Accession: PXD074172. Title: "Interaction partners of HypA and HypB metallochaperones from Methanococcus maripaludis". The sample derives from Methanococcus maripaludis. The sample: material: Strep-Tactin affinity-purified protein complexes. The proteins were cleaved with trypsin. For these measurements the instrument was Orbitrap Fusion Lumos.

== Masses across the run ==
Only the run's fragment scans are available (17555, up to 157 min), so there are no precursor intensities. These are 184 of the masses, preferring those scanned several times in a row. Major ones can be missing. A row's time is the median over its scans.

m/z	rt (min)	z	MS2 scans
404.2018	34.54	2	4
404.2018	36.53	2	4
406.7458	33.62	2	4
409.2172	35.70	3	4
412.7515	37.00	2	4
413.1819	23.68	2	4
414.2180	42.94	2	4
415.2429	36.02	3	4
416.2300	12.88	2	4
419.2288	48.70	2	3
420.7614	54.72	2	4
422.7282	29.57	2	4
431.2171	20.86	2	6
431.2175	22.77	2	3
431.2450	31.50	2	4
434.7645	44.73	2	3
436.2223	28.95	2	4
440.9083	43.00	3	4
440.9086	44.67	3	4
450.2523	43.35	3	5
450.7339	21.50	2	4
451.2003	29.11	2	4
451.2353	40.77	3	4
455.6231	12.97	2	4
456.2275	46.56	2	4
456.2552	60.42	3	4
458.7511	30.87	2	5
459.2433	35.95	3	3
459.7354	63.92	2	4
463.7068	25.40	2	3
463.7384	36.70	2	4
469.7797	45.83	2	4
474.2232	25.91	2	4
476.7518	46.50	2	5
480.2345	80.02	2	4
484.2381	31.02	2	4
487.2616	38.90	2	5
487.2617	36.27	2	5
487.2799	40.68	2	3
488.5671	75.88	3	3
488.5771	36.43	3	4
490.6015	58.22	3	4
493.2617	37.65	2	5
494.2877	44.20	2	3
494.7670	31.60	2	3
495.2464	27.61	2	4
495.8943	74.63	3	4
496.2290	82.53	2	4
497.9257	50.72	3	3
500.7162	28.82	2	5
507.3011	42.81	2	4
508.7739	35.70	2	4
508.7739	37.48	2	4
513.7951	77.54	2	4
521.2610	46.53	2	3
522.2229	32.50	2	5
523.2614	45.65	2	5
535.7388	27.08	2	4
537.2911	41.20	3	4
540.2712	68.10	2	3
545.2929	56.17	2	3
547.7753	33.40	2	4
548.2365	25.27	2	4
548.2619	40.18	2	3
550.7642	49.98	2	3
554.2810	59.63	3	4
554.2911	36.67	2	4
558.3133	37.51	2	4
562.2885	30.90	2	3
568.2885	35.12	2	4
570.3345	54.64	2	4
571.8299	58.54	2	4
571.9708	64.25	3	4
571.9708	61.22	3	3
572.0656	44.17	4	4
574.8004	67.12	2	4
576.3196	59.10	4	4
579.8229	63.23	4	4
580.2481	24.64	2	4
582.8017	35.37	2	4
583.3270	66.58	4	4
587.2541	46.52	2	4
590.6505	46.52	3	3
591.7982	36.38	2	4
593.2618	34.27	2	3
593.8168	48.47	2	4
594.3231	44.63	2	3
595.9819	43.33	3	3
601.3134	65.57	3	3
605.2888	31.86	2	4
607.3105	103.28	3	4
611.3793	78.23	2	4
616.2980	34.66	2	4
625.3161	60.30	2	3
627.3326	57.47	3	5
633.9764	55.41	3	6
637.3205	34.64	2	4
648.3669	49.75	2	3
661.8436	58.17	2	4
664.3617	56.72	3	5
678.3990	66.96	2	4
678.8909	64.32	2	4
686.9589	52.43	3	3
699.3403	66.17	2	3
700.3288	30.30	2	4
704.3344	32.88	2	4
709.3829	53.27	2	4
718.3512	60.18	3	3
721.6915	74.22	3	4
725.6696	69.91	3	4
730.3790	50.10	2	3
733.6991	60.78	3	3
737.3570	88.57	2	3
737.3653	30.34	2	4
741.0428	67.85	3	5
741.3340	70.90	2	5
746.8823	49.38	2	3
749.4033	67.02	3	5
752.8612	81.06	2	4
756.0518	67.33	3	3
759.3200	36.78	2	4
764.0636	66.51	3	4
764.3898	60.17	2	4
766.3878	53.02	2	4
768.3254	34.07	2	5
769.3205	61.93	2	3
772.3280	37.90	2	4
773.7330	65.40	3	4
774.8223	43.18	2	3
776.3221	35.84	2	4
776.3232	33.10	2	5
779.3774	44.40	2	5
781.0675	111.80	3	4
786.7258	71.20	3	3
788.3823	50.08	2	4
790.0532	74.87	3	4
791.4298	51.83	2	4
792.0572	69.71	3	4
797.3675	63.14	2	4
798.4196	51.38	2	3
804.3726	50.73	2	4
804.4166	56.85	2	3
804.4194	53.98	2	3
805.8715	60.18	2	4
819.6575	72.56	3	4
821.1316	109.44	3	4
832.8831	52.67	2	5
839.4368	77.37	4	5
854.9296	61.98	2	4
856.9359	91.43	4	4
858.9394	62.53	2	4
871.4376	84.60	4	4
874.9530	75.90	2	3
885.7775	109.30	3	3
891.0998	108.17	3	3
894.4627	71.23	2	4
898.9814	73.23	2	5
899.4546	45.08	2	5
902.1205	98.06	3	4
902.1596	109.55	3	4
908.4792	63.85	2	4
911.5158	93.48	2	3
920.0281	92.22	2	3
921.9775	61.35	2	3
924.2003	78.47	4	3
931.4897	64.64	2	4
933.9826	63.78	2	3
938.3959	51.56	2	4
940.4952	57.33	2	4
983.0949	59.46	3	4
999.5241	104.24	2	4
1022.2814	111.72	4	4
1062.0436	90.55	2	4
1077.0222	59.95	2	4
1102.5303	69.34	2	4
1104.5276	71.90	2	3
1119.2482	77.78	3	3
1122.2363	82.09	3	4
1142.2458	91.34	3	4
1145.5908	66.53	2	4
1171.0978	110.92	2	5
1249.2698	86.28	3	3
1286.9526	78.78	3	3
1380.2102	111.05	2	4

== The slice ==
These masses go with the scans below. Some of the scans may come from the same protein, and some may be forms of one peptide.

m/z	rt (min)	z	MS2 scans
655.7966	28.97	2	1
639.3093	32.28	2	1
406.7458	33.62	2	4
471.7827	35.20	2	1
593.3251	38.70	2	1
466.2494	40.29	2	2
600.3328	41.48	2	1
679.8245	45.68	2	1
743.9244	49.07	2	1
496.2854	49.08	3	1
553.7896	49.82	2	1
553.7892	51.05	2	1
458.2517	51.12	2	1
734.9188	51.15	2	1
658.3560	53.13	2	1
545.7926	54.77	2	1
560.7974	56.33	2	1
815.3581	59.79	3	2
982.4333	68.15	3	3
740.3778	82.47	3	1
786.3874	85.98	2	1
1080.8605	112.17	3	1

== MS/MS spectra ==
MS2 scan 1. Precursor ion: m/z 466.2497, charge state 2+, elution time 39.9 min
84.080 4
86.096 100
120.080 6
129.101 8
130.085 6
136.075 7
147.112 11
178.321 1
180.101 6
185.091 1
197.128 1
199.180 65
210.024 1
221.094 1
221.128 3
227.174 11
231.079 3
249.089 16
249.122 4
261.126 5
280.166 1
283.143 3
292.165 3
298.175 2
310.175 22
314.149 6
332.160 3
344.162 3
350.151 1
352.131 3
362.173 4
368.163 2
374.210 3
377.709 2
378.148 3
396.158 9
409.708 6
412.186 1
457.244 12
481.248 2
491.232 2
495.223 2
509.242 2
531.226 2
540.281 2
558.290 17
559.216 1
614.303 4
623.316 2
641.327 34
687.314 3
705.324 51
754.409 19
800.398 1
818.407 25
Call: IIM[+15.9949]TFYK
ID confidence: confident
Could also be: none found
Peak labels: 84.080 (imm K-NH3); 86.096 (imm L/I); 120.080 (imm F); 129.101 (y1-H2O); 130.085 (y1-NH3); 136.075 (imm Y); 147.112 (y1); 199.180 (a2); 221.094 (int(M[+15.9949]T-CO)); 221.128 (int(TF-CO)); 227.174 (b2); 231.079 (int(M[+15.9949]T-H2O)); 249.089 (int(M[+15.9949]T)); 249.122 (int(TF)); 261.126 (int(IM[+15.9949])); 292.165 (y2-H2O); 310.175 (y2); 344.162 (y5-H2O^2); 362.173 (int(IM[+15.9949]T)); 374.210 (b3); 377.709 (y6-CH4SO^2); 378.148 (int(M[+15.9949]TF-H2O)); 396.158 (int(M[+15.9949]TF)); 409.708 (y6^2); 412.186 (int(TFY)); 457.244 (y3); 509.242 (int(IM[+15.9949]TF)); 540.281 (y4-H2O); 558.290 (y4); 559.216 (int(M[+15.9949]TFY)); 641.327 (y5-CH4SO); 687.314 (y5-H2O); 705.324 (y5); 754.409 (y6-CH4SO); 800.398 (y6-H2O); 818.407 (y6)

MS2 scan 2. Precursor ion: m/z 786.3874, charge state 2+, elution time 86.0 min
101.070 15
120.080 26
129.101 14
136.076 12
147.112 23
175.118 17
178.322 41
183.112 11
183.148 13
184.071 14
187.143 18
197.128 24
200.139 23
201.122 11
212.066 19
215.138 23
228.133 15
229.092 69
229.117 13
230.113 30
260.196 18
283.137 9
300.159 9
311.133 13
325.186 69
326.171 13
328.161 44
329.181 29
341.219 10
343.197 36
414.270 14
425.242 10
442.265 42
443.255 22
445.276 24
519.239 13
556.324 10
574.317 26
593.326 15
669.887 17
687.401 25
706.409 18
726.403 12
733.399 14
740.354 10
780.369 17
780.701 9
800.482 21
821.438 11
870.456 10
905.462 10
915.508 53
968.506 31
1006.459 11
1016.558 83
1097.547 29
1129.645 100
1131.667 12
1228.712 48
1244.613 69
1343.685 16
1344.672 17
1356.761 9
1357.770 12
Call: NNVFEFDIGEFLK
ID confidence: confident
Could also be: none found
Peak labels: 120.080 (imm F); 129.101 (y1-H2O); 147.112 (y1); 212.066 (b2-NH3); 229.092 (b2); 260.196 (y2); 311.133 (b3-NH3); 328.161 (b3); 593.326 (y5); 706.409 (y6); 821.438 (y7); 968.506 (y8); 1097.547 (y9); 1244.613 (y10); 1343.685 (y11)

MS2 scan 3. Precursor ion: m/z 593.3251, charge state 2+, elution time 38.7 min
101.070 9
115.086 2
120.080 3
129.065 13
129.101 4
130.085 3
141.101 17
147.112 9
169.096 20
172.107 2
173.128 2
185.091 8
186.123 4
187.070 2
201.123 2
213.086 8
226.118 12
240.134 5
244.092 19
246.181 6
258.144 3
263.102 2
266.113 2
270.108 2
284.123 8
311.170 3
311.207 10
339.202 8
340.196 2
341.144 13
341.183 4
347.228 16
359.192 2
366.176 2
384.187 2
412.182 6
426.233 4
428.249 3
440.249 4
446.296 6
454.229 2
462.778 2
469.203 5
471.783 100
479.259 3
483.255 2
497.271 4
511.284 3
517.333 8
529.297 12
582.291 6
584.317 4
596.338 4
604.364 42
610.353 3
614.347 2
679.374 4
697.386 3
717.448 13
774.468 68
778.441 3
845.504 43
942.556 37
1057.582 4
Call: GADPAGISAVTVK
ID confidence: confident
Could also be: none found
Peak labels: 101.070 (a2); 129.065 (b2); 129.101 (y1-H2O); 130.085 (y1-NH3); 141.101 (int(PA-CO)); 147.112 (y1); 169.096 (int(PA)); 173.128 (int(IS-CO)); 185.091 (int(DP-CO)); 187.070 (int(AD)); 201.123 (int(IS)); 213.086 (int(DP)); 226.118 (int(PAG)); 240.134 (int(GIS-H2O)); 244.092 (b3); 246.181 (y2); 258.144 (int(GIS)); 284.123 (int(ADP)); 339.202 (int(PAGI)); 341.144 (b4); 347.228 (y3); 359.192 (int(SAVT)); 384.187 (a5); 412.182 (b5); 426.233 (int(PAGIS)); 446.296 (y4); 462.778 (y10-H2O^2); 469.203 (b6); 471.783 (y10^2); 497.271 (int(PAGISA)); 517.333 (y5); 529.297 (y11^2); 582.291 (b7); 584.317 (precursor-H2O^2); 604.364 (y6); 717.448 (y7); 774.468 (y8); 845.504 (y9); 942.556 (y10); 1057.582 (y11)

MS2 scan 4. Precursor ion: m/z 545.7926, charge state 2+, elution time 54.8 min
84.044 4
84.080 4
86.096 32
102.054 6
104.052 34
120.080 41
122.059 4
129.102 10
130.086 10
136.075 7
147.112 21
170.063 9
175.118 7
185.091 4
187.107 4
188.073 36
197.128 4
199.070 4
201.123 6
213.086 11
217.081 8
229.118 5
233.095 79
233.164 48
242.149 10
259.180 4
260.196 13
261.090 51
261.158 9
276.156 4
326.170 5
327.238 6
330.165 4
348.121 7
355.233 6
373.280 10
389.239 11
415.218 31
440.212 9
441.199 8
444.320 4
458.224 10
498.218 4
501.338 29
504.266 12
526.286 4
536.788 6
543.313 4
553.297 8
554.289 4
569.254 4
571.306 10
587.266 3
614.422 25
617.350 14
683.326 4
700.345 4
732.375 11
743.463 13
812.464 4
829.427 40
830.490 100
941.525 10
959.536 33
Call: MESELGALIK
ID confidence: confident
Could also be: none found
Peak labels: 84.044 (imm E-H2O); 84.080 (imm K-NH3); 86.096 (imm L/I); 102.054 (imm E); 104.052 (imm M); 129.102 (y1-H2O); 130.086 (y1-NH3); 147.112 (y1); 199.070 (int(ES-H2O)); 217.081 (int(ES)); 233.095 (a2); 242.149 (int(LGA)); 260.196 (y2); 261.090 (b2); 330.165 (int(SEL)); 348.121 (b3); 355.233 (int(LGAL)); 373.280 (y3); 444.320 (y4); 501.338 (y5); 536.788 (precursor-H2O^2); 614.422 (y6); 743.463 (y7); 830.490 (y8); 941.525 (y9-H2O); 959.536 (y9)

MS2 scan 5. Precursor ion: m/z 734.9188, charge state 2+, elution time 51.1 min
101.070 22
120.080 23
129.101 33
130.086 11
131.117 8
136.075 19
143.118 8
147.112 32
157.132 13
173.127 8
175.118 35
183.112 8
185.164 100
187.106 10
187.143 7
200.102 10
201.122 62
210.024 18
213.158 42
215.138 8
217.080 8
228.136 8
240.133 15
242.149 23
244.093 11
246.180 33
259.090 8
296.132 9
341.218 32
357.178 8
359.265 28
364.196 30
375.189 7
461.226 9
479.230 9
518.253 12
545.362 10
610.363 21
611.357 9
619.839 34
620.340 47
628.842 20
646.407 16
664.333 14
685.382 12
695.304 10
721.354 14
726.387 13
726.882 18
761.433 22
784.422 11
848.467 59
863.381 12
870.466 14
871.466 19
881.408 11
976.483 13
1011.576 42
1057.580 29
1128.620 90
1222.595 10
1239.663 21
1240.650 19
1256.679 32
Call: unassigned

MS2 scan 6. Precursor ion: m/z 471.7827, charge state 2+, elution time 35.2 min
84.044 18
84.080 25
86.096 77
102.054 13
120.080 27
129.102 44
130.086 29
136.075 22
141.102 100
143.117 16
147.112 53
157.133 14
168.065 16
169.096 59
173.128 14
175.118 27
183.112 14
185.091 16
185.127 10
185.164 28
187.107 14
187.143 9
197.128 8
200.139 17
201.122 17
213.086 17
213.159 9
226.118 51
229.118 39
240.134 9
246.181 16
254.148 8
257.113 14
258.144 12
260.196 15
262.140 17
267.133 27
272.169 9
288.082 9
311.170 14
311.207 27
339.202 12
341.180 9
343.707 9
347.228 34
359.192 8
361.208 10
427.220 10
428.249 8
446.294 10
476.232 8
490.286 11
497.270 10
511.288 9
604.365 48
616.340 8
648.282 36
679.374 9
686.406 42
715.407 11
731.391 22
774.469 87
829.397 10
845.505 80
Against scan 3, this peptide measures about 243.08 Da lighter. Recurring here: scan 3's y1, y2, y3, y4, y6, y8 and y9. Moved by the same mass: scan 3's b5 to 169.096 (b2 here), b6 to 226.118 (b3 here), b7 to 339.202 (b4 here).
Call: PAGISAVTVK
ID confidence: confident
Could also be: none found
Peak labels: 84.080 (imm K-NH3); 86.096 (imm L/I); 129.102 (y1-H2O); 130.086 (y1-NH3); 141.102 (a2); 147.112 (y1); 169.096 (b2); 173.128 (int(IS-CO)); 183.112 (int(IS-H2O)); 201.122 (int(IS)); 226.118 (b3); 240.134 (int(GIS-H2O)); 246.181 (y2); 258.144 (int(GIS)); 311.207 (a4); 339.202 (b4); 347.228 (y3); 359.192 (int(SAVT)); 446.294 (y4); 497.270 (b6); 604.365 (y6); 679.374 (b8-H2O); 774.469 (y8); 845.505 (y9)

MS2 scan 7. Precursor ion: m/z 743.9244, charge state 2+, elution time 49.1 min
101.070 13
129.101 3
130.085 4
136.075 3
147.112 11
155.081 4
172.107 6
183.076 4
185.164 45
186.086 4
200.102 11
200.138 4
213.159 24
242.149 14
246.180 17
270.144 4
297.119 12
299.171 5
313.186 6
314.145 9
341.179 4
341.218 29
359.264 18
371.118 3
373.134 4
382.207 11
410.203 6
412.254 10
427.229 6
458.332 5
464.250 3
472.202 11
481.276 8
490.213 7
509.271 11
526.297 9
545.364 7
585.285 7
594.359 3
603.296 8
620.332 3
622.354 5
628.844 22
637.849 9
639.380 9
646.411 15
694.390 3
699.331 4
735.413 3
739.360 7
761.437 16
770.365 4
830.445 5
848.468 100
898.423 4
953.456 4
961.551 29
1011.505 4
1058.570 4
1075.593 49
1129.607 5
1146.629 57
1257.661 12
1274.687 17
Call: VLQANISDTSVIVK
ID confidence: confident
Could also be: none found
Peak labels: 101.070 (imm Q); 129.101 (y1-H2O); 130.085 (y1-NH3); 147.112 (y1); 172.107 (int(QA-CO)); 185.164 (a2); 186.086 (int(AN)); 200.102 (int(QA)); 213.159 (b2); 242.149 (int(LQ)); 246.180 (y2); 299.171 (int(ANI)); 313.186 (int(LQA)); 314.145 (int(QAN)); 341.218 (b3); 359.264 (y3); 412.254 (b4); 427.229 (int(LQAN)); 458.332 (y4); 481.276 (y9^2); 509.271 (b5-NH3); 526.297 (b5); 545.364 (y5); 622.354 (b6-NH3); 628.844 (y12-H2O^2); 637.849 (y12^2); 639.380 (b6); 646.411 (y6); 694.390 (y13^2); 735.413 (precursor-NH3^2); 761.437 (y7); 848.468 (y8); 961.551 (y9); 1011.505 (b10-H2O); 1058.570 (y10-NH3); 1075.593 (y10); 1129.607 (y11-NH3); 1146.629 (y11); 1257.661 (y12-NH3); 1274.687 (y12)

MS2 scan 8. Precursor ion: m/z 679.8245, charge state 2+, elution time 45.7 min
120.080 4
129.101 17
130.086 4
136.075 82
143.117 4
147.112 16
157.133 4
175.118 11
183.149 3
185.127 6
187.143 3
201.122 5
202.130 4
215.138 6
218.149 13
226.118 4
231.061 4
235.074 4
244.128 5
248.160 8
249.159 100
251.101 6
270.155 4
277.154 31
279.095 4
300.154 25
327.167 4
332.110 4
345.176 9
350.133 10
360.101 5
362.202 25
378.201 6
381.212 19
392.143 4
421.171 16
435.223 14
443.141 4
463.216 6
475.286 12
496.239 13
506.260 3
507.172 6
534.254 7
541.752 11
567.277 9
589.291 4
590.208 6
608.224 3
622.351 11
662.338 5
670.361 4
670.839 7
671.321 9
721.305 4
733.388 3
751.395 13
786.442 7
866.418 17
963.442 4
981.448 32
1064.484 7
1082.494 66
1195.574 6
Call: YLTDDEFINTK
ID confidence: confident
Could also be: none found
Peak labels: 120.080 (imm F); 129.101 (y1-H2O); 130.086 (y1-NH3); 136.075 (imm Y); 147.112 (y1); 187.143 (int(LT-CO)); 215.138 (int(LT)); 231.061 (int(DD)); 248.160 (y2); 249.159 (a2); 277.154 (b2); 332.110 (int(TDD)); 345.176 (y3-NH3); 360.101 (int(DDE)); 362.202 (y3); 378.201 (b3); 392.143 (int(DEF)); 475.286 (y4); 507.172 (int(DDEF)); 541.752 (y9^2); 589.291 (y10-H2O^2); 622.351 (y5); 733.388 (y6-H2O); 751.395 (y6); 866.418 (y7); 963.442 (y8-H2O); 981.448 (y8); 1064.484 (y9-H2O); 1082.494 (y9); 1195.574 (y10)

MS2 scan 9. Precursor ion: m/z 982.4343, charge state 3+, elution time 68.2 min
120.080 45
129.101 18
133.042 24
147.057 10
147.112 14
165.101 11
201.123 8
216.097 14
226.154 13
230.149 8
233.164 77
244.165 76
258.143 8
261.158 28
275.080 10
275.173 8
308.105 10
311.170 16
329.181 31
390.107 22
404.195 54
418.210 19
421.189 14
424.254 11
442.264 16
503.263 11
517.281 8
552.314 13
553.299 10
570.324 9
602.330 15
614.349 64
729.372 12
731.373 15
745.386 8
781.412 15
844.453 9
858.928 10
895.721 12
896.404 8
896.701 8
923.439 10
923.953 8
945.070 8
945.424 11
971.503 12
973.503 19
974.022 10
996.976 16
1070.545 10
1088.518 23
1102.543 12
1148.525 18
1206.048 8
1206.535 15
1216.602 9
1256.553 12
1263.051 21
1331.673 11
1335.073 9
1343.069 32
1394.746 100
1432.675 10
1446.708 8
Call: no reliable match

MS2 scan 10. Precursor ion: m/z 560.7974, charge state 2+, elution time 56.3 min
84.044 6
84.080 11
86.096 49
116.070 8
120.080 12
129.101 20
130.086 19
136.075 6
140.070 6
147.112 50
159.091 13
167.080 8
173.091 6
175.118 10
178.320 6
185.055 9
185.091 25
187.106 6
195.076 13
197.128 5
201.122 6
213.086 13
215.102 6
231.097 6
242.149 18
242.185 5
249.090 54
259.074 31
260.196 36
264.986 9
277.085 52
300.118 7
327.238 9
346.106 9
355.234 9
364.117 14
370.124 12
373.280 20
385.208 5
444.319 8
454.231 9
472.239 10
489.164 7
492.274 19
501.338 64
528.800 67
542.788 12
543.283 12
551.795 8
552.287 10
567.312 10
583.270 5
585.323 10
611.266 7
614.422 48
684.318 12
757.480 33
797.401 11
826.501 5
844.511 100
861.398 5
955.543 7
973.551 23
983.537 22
Relative to scan 4, this peptide measures about 30.01 Da heavier. Recurring here: that scan's y1, y2, y3, y4, y5 and y6.
Call: M[+15.9949]ESE[+14.0157]LGALIK
ID confidence: probable
Could also be: none found
Peak labels: 84.044 (imm E-H2O); 84.080 (imm K-NH3); 86.096 (imm L/I); 129.101 (y1-H2O); 130.086 (y1-NH3); 147.112 (y1); 213.086 (b2-CH4SO); 231.097 (int(SE[+14.0157])); 242.149 (int(LGA)); 242.185 (y2-H2O); 249.090 (a2); 259.074 (b2-H2O); 260.196 (y2); 277.085 (b2); 300.118 (b3-CH4SO); 346.106 (b3-H2O); 355.234 (int(LGAL)); 364.117 (b3); 373.280 (y3); 385.208 (int(E[+14.0157]LGA)); 444.319 (y4); 489.164 (b4-H2O); 501.338 (y5); 528.800 (precursor-CH4SO^2); 551.795 (precursor-H2O^2); 552.287 (precursor-NH3^2); 614.422 (y6); 684.318 (b7-CH4SO); 757.480 (y7); 797.401 (b8-CH4SO); 826.501 (y8-H2O); 844.511 (y8); 861.398 (b8); 955.543 (y9-H2O); 973.551 (y9)

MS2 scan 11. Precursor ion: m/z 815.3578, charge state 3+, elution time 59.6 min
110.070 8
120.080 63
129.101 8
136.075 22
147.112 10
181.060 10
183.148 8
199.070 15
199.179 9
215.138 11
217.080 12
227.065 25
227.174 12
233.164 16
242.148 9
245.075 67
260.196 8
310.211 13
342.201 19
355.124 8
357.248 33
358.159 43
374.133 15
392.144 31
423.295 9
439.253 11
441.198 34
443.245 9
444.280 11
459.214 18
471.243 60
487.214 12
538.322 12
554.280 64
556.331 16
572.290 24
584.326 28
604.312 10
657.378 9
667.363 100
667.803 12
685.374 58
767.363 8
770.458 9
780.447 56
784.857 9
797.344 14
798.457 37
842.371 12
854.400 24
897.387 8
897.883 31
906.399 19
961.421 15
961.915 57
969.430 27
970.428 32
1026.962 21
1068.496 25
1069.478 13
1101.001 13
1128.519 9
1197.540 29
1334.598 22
Call: EDFLQQDAYHEVDSYC[+57.0215]SPLK
ID confidence: possible
Could also be: EDFLQQDAYHEVDSYC[+57.0215]SPIK - possible
Peak labels (best match): 110.070 (imm H); 120.080 (imm F); 129.101 (y1-H2O); 136.075 (imm Y); 147.112 (y1); 217.080 (a2); 227.065 (b2-H2O); 242.148 (int(LQ)); 245.075 (b2); 260.196 (y2); 357.248 (y3); 374.133 (b3-H2O); 392.144 (b3); 444.280 (y4); 487.214 (b4-H2O); 604.312 (y5); 667.803 (y11^2); 767.363 (y6); 784.857 (y13^2); 842.371 (y14^2); 854.400 (y7); 897.387 (y15-H2O^2); 897.883 (y15-NH3^2); 906.399 (y15^2); 961.421 (y16-H2O^2); 961.915 (y16-NH3^2); 969.430 (y8); 970.428 (y16^2); 1026.962 (y17^2); 1068.496 (y9); 1197.540 (y10); 1334.598 (y11)

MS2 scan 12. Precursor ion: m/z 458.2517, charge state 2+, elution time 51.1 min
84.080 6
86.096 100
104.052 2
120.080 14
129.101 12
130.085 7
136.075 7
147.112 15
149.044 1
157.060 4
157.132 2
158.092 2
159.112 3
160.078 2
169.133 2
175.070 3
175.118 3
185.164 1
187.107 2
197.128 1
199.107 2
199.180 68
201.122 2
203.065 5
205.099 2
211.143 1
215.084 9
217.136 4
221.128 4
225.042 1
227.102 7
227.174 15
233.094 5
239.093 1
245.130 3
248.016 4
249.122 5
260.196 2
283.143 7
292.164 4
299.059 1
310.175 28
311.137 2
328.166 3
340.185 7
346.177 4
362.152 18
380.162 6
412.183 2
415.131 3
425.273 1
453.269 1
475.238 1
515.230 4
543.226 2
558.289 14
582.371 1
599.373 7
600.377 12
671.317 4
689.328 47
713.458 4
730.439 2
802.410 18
Against scan 1, the neutral mass is about 16.00 Da lighter. The peaks in common include that scan's b2, y1, y2 and y4. Moved by the same mass: that scan's y5 to 689.328, y6 to 802.410.
Call: IIMTFYK
ID confidence: confident
Could also be: none found
Peak labels: 84.080 (imm K-NH3); 86.096 (imm L/I); 104.052 (imm M); 120.080 (imm F); 129.101 (y1-H2O); 130.085 (y1-NH3); 136.075 (imm Y); 147.112 (y1); 199.180 (a2); 205.099 (int(MT-CO)); 215.084 (int(MT-H2O)); 217.136 (int(IM-CO)); 221.128 (int(TF-CO)); 227.174 (b2); 233.094 (int(MT)); 245.130 (int(IM)); 249.122 (int(TF)); 283.143 (int(FY-CO)); 292.164 (y2-H2O); 310.175 (y2); 311.137 (int(FY)); 328.166 (int(IMT-H2O)); 346.177 (int(IMT)); 362.152 (int(MTF-H2O)); 380.162 (int(MTF)); 412.183 (int(TFY)); 543.226 (int(MTFY)); 558.289 (y4); 671.317 (y5-H2O); 689.328 (y5); 802.410 (y6)

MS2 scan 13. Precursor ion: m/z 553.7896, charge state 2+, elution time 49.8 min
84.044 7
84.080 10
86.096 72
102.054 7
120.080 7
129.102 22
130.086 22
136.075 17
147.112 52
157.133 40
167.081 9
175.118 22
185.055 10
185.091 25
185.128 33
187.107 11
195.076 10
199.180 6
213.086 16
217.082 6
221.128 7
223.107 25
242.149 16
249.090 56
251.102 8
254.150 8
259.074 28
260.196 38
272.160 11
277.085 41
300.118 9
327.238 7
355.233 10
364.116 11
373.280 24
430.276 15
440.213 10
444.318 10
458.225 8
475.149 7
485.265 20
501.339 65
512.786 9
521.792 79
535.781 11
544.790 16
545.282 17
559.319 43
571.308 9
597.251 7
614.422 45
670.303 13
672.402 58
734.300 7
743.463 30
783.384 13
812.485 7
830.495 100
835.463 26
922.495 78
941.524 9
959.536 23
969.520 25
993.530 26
Against scan 10, the neutral mass is about 14.02 Da lighter. The peaks in common include that scan's b2, b3, y1, y2, y3, y4, y5 and y6. Shifted by that mass: scan 10's y7 to 743.463, y8 to 830.495, y9 to 959.536.
Call: M[+15.9949]ESELGALIK
ID confidence: confident
Could also be: none found
Peak labels: 84.044 (imm E-H2O); 84.080 (imm K-NH3); 86.096 (imm L/I); 102.054 (imm E); 129.102 (y1-H2O); 130.086 (y1-NH3); 147.112 (y1); 157.133 (int(AL-CO)); 185.128 (int(AL)); 213.086 (b2-CH4SO); 217.082 (int(ES)); 242.149 (int(LGA)); 249.090 (a2); 259.074 (b2-H2O); 260.196 (y2); 277.085 (b2); 300.118 (b3-CH4SO); 355.233 (int(LGAL)); 364.116 (b3); 373.280 (y3); 444.318 (y4); 475.149 (b4-H2O); 501.339 (y5); 521.792 (precursor-CH4SO^2); 544.790 (precursor-H2O^2); 545.282 (precursor-NH3^2); 614.422 (y6); 670.303 (b7-CH4SO); 734.300 (b7); 743.463 (y7); 783.384 (b8-CH4SO); 812.485 (y8-H2O); 830.495 (y8); 941.524 (y9-H2O); 959.536 (y9)

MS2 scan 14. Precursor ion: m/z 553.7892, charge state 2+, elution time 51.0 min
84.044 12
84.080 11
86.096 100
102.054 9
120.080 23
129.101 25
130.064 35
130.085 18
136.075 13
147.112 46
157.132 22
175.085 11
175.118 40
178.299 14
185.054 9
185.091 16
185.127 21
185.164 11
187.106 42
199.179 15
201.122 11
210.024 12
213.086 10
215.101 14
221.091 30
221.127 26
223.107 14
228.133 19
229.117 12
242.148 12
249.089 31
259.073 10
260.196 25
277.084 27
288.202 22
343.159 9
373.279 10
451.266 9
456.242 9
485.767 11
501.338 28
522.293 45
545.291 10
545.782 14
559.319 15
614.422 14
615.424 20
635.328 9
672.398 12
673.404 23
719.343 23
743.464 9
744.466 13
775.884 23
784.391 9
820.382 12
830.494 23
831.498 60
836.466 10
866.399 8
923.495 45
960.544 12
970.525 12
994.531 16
The same precursor as scan 13. Shared peaks include scan 13's b2, y1, y2, y3, y5, y6, y7 and y8.
Call: M[+15.9949]ESELGALIK
ID confidence: confident
Could also be: none found
Peak labels: 84.044 (imm E-H2O); 84.080 (imm K-NH3); 86.096 (imm L/I); 102.054 (imm E); 129.101 (y1-H2O); 130.085 (y1-NH3); 147.112 (y1); 213.086 (b2-CH4SO); 242.148 (int(LGA)); 249.089 (a2); 259.073 (b2-H2O); 260.196 (y2); 277.084 (b2); 373.279 (y3); 501.338 (y5); 614.422 (y6); 743.464 (y7); 830.494 (y8)

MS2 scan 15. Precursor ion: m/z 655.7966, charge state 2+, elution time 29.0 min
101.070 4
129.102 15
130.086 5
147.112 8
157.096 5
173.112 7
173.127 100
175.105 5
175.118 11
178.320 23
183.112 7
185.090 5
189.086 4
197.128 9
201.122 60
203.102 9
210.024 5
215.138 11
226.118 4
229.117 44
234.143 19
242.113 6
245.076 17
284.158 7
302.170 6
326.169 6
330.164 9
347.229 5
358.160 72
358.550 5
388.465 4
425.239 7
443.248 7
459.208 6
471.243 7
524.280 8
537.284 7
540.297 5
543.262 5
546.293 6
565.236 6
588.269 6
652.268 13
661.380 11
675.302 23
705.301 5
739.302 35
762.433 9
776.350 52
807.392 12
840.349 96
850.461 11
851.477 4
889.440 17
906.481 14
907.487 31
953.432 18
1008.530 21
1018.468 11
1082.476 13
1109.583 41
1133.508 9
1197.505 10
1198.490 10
Call: IDEITSSEM[+15.9949]NR
ID confidence: confident
Could also be: none found
Peak labels: 175.118 (y1); 201.122 (a2); 229.117 (b2); 330.164 (a3); 358.160 (b3); 443.248 (a4); 459.208 (int(DEIT)); 471.243 (b4); 565.236 (y4); 588.269 (y5-CH4SO); 652.268 (y5); 675.302 (y6-CH4SO); 739.302 (y6); 776.350 (y7-CH4SO); 840.349 (y7); 953.432 (y8); 1082.476 (y9); 1133.508 (y10-CH4SO); 1197.505 (y10)
Another precursor seems to contribute: TVTTGSTGGTVISK [z=2] - 147.112 (y1); 234.143 (y2); 302.170 (b3); 347.229 (y3); 762.433 (y8); 906.481 (y10)

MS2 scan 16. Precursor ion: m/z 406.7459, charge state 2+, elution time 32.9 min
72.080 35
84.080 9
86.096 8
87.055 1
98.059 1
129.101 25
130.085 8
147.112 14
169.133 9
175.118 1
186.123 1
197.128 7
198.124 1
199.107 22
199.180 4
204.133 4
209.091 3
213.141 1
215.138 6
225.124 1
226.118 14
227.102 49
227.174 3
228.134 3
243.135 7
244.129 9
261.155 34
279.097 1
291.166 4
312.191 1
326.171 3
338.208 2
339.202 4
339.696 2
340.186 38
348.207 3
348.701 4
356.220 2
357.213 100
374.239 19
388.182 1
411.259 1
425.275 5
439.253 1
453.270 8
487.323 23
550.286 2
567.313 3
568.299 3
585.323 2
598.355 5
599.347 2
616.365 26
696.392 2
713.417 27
Call: VPEIINK
ID confidence: confident
Could also be: none found
Peak labels: 72.080 (imm V); 84.080 (imm K-NH3); 86.096 (imm L/I); 87.055 (imm N); 129.101 (y1-H2O); 130.085 (y1-NH3); 147.112 (y1); 169.133 (a2); 197.128 (b2); 199.107 (int(PE-CO)); 199.180 (int(II-CO)); 209.091 (int(PE-H2O)); 215.138 (int(EI-CO)); 225.124 (int(EI-H2O)); 227.102 (int(PE)); 227.174 (int(II)); 228.134 (int(IN)); 243.135 (int(EI)); 244.129 (y2-NH3); 261.155 (y2); 326.171 (b3); 338.208 (int(EII-H2O)); 340.186 (int(PEI)); 348.207 (y6-H2O^2); 348.701 (y6-NH3^2); 356.220 (int(EII)); 357.213 (y6^2); 374.239 (y3); 411.259 (a4); 439.253 (b4); 453.270 (int(PEII)); 487.323 (y4); 567.313 (int(PEIIN)); 598.355 (y5-H2O); 616.365 (y5); 696.392 (y6-NH3); 713.417 (y6)

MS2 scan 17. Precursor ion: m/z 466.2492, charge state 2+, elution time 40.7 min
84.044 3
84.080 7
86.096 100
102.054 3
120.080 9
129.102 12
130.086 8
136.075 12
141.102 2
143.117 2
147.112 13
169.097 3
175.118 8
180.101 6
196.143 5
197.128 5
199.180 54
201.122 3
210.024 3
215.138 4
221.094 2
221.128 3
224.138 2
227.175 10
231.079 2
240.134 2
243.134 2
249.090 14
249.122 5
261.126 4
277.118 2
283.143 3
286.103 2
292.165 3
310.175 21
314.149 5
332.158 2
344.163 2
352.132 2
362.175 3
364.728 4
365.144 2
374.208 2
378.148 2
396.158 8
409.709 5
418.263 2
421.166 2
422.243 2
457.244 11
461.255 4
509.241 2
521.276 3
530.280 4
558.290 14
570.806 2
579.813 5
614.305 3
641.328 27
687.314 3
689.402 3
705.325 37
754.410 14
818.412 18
The same precursor as scan 1. The peaks in common include scan 1's b3, y1, y2, y3, y4, y5, y6 and y6^2.
Call: IIM[+15.9949]TFYK
ID confidence: confident
Could also be: none found
Peak labels: 84.080 (imm K-NH3); 86.096 (imm L/I); 120.080 (imm F); 129.102 (y1-H2O); 130.086 (y1-NH3); 136.075 (imm Y); 147.112 (y1); 199.180 (a2); 221.094 (int(M[+15.9949]T-CO)); 221.128 (int(TF-CO)); 227.175 (b2); 231.079 (int(M[+15.9949]T-H2O)); 249.090 (int(M[+15.9949]T)); 249.122 (int(TF)); 261.126 (int(IM[+15.9949])); 292.165 (y2-H2O); 310.175 (y2); 344.163 (y5-H2O^2); 362.175 (int(IM[+15.9949]T)); 374.208 (b3); 378.148 (int(M[+15.9949]TF-H2O)); 396.158 (int(M[+15.9949]TF)); 409.709 (y6^2); 457.244 (y3); 509.241 (int(IM[+15.9949]TF)); 558.290 (y4); 641.328 (y5-CH4SO); 687.314 (y5-H2O); 705.325 (y5); 754.410 (y6-CH4SO); 818.412 (y6)

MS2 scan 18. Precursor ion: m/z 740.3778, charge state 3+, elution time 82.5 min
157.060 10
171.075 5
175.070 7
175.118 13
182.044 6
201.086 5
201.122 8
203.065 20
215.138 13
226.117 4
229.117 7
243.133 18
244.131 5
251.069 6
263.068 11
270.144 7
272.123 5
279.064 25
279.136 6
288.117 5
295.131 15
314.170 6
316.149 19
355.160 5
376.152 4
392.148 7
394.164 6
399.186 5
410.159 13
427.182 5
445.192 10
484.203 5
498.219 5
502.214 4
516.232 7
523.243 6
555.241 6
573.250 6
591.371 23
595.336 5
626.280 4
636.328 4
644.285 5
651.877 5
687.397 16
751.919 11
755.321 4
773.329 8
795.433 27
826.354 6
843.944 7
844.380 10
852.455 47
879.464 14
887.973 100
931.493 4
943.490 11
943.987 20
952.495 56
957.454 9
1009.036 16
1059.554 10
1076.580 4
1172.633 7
Call: SDLEANSEALIQEIDFLRR
ID confidence: confident
Could also be: none found
Peak labels: 175.070 (a2); 175.118 (y1); 201.086 (int(EA)); 201.122 (int(DL-CO)); 203.065 (b2); 215.138 (int(LE-CO)); 229.117 (int(DL)); 243.133 (int(LE)); 288.117 (int(SEA)); 314.170 (int(LEA)); 316.149 (b3); 427.182 (b4-H2O); 445.192 (b4); 498.219 (b5-H2O); 516.232 (b5); 591.371 (y4); 595.336 (y9^2); 651.877 (y10^2); 687.397 (y11^2); 751.919 (y12^2); 795.433 (y13^2); 843.944 (y14-NH3^2); 852.455 (y14^2); 879.464 (y15-NH3^2); 887.973 (y15^2); 931.493 (y7-NH3); 943.490 (y16-H2O^2); 943.987 (y16-NH3^2); 952.495 (y16^2); 1009.036 (y17^2); 1059.554 (y8-NH3); 1076.580 (y8); 1172.633 (y9-NH3)

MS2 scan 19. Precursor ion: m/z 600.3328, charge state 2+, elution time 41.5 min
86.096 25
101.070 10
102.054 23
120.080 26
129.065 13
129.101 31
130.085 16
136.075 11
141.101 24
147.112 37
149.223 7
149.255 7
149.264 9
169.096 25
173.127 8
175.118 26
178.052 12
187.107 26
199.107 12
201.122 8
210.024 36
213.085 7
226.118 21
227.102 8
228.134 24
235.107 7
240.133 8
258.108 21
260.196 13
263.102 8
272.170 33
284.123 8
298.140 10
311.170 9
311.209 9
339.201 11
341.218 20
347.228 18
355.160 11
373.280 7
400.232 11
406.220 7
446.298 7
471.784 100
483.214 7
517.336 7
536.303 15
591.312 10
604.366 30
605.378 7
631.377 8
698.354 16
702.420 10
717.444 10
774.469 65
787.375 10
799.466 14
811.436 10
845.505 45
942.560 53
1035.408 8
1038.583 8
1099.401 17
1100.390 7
Call: unidentified

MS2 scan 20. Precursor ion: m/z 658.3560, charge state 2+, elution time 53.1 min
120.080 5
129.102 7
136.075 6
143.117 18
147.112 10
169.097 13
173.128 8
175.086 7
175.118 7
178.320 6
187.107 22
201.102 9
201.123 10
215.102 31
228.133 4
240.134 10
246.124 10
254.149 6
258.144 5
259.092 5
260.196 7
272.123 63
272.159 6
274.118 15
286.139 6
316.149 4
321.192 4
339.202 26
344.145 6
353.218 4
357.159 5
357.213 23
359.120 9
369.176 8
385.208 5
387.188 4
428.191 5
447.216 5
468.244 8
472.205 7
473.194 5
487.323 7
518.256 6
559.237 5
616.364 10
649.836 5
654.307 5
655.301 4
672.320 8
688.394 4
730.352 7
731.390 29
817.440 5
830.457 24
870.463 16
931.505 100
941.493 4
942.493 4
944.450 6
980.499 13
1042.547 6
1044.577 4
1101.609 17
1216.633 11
Call: VDGITVDENLIK
ID confidence: confident
Could also be: none found
Peak labels: 129.102 (y1-H2O); 147.112 (y1); 173.128 (int(TV-CO)); 187.107 (a2); 201.123 (int(TV)); 215.102 (b2); 228.133 (int(NL)); 254.149 (int(GIT-H2O)); 260.196 (y2); 272.123 (b3); 272.159 (int(GIT)); 286.139 (int(DGI)); 316.149 (int(TVD)); 344.145 (int(VDE)); 357.213 (a4); 359.120 (int(DEN)); 385.208 (b4); 387.188 (int(DGIT)); 468.244 (b5-H2O); 472.205 (int(DENL)); 487.323 (y4); 616.364 (y5); 649.836 (precursor-NH3^2); 731.390 (y6); 830.457 (y7); 931.505 (y8); 1101.609 (y10); 1216.633 (y11)

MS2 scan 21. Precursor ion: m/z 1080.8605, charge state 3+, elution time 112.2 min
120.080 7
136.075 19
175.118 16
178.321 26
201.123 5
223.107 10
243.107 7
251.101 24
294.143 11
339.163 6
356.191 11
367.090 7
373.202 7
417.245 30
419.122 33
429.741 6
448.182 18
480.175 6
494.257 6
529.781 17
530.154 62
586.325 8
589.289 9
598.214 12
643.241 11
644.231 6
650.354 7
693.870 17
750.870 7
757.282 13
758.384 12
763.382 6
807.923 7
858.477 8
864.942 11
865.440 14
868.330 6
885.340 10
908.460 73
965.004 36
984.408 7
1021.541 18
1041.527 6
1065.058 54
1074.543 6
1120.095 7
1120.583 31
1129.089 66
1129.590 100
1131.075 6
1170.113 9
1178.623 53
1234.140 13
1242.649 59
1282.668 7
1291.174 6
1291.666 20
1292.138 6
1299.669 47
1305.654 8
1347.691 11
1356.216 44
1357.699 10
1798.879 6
Call: YSC[+47.9847]QLNQVQSLISNVESQLAEIRGDLER
ID confidence: probable
Could also be: none found
Peak labels: 136.075 (imm Y); 175.118 (y1); 201.123 (int(SL)); 223.107 (a2); 243.107 (int(NQ)); 251.101 (b2); 356.191 (int(QLN)); 367.090 (int(SC[+47.9847]Q)); 373.202 (y6^2); 417.245 (y3); 429.741 (y7^2); 480.175 (int(SC[+47.9847]QL)); 494.257 (y8^2); 529.781 (y9^2); 530.154 (b4); 586.325 (y10^2); 589.289 (y5); 643.241 (b5); 650.354 (y11^2); 693.870 (y12^2); 757.282 (b6); 758.384 (y13^2); 807.923 (y14^2); 858.477 (y7); 864.942 (y15^2); 865.440 (y15^2 13C); 885.340 (b7); 908.460 (y16^2); 965.004 (y17^2); 984.408 (b8); 1021.541 (y18^2); 1041.527 (y9-NH3); 1065.058 (y19^2); 1120.095 (y20-H2O^2); 1120.583 (y20-NH3^2); 1129.089 (y20^2); 1129.590 (y20^2 13C); 1170.113 (y21-NH3^2); 1178.623 (y21^2); 1234.140 (y22-NH3^2); 1242.649 (y22^2); 1282.668 (y11-NH3); 1291.174 (y23-NH3^2); 1299.669 (y23^2); 1347.691 (y24-NH3^2); 1356.216 (y24^2); 1798.879 (y16-NH3)

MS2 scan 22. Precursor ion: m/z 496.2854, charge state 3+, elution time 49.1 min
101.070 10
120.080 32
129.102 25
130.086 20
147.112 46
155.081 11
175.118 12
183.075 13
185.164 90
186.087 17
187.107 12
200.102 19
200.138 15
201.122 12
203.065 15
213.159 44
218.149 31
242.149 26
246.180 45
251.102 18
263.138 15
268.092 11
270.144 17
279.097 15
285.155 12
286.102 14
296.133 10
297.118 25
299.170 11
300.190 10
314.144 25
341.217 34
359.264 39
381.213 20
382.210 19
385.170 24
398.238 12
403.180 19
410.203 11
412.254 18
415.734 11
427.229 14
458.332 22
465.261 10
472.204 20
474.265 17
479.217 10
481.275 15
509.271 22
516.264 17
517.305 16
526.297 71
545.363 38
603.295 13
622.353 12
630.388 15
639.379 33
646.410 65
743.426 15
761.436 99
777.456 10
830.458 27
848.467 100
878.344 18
Same neutral mass as scan 7, at another charge and at about the same time. Shared peaks include that scan's y2, y3, y4, y5, y6, y7, y8 and y9^2.
Call: VLQANISDTSVIVK
ID confidence: confident
Could also be: none found
Peak labels: 101.070 (imm Q); 129.102 (y1-H2O); 130.086 (y1-NH3); 147.112 (y1); 185.164 (a2); 186.087 (int(AN)); 187.107 (int(SV)); 200.102 (int(QA)); 201.122 (int(IS)); 203.065 (int(SD)); 213.159 (b2); 242.149 (int(LQ)); 246.180 (y2); 299.170 (int(ANI)); 300.190 (int(SVI)); 314.144 (int(QAN)); 341.217 (b3); 359.264 (y3); 403.180 (int(DTSV)); 412.254 (b4); 415.734 (y8-H2O^2); 427.229 (int(LQAN)); 458.332 (y4); 481.275 (y9^2); 509.271 (b5-NH3); 526.297 (b5); 545.363 (y5); 622.353 (b6-NH3); 639.379 (b6); 646.410 (y6); 743.426 (y7-H2O); 761.436 (y7); 830.458 (y8-H2O); 848.467 (y8)

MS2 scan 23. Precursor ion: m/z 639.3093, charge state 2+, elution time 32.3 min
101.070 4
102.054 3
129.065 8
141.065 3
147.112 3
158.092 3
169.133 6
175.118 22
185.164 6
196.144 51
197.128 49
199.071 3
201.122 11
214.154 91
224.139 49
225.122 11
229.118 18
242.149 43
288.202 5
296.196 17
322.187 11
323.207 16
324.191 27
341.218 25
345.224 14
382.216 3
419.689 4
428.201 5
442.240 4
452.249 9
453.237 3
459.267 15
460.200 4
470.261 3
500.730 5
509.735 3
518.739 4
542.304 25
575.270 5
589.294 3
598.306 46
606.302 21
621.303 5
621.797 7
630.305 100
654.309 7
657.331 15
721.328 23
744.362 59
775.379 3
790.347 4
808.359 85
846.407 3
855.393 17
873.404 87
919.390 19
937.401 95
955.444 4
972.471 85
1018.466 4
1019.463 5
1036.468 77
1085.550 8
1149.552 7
Call: QLVESDM[+15.9949]NGLR
ID confidence: confident
Could also be: none found
Peak labels: 101.070 (a1); 102.054 (imm E); 158.092 (y1-NH3); 175.118 (y1); 201.122 (int(VE-CO)); 214.154 (a2); 224.139 (b2-H2O); 225.122 (b2-NH3); 229.118 (int(VE)); 242.149 (b2); 288.202 (y2); 323.207 (b3-H2O); 324.191 (b3-NH3); 341.218 (b3); 345.224 (y3); 442.240 (y4-NH3); 452.249 (b4-H2O); 453.237 (b4-NH3); 459.267 (y4); 460.200 (y8-H2O^2); 470.261 (b4); 509.735 (y9-H2O^2); 518.739 (y9^2); 542.304 (y5-CH4SO); 606.302 (y5); 630.305 (precursor-H2O^2); 654.309 (b6-H2O); 657.331 (y6-CH4SO); 721.328 (y6); 744.362 (y7-CH4SO); 790.347 (y7-H2O); 808.359 (y7); 873.404 (y8-CH4SO); 919.390 (y8-H2O); 937.401 (y8); 972.471 (y9-CH4SO); 1018.466 (y9-H2O); 1019.463 (y9-H2O 13C); 1036.468 (y9); 1085.550 (y10-CH4SO); 1149.552 (y10)

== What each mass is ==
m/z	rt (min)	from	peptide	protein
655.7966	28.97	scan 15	IDEITSSEM[+15.9949]NR	Replicative DNA helicase Mcm (A0A7J9NUB6)
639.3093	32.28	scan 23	QLVESDM[+15.9949]NGLR	-
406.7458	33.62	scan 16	VPEIINK	atpA
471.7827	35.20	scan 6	PAGISAVTVK	atpA
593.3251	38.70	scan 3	GADPAGISAVTVK	atpA
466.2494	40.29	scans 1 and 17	IIM[+15.9949]TFYK	atpA
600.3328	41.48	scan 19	no label	-
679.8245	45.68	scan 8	YLTDDEFINTK	atpA
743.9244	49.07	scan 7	VLQANISDTSVIVK	-
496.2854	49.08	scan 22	VLQANISDTSVIVK	-
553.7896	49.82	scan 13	M[+15.9949]ESELGALIK	atpA
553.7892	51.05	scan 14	M[+15.9949]ESELGALIK	atpA
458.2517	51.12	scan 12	IIMTFYK	atpA
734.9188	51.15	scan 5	no label	-
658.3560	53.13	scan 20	VDGITVDENLIK	Replicative DNA helicase Mcm (A0A7J9NUB6)
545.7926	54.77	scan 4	MESELGALIK	atpA
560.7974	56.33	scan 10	M[+15.9949]ESE[+14.0157]LGALIK	atpA
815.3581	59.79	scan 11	EDFLQQDAYHEVDSYC[+57.0215]SPLK (I or L uncertain)	atpA
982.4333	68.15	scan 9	no label	-
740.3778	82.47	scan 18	SDLEANSEALIQEIDFLRR	-
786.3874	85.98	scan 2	NNVFEFDIGEFLK	Replicative DNA helicase Mcm (A0A7J9NUB6)
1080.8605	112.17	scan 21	YSC[+47.9847]QLNQVQSLISNVESQLAEIRGDLER	-

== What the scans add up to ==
- Scans 1, 3, 4, 6, 8, 10, 11, 12, 13, 14, 16 and 17: 7 peptides of A-type ATP synthase subunit A (atpA, Q6LYE7). These scans cover residues 498-517, 524-530, 539-551 and 559-586 of its 586 residues.
- Scans 2, 15 and 20: 3 peptides of Replicative DNA helicase Mcm (HNP85_000730, A0A7J9NUB6). These scans cover residues 31-43, 105-115 and 508-519 of its 710 residues.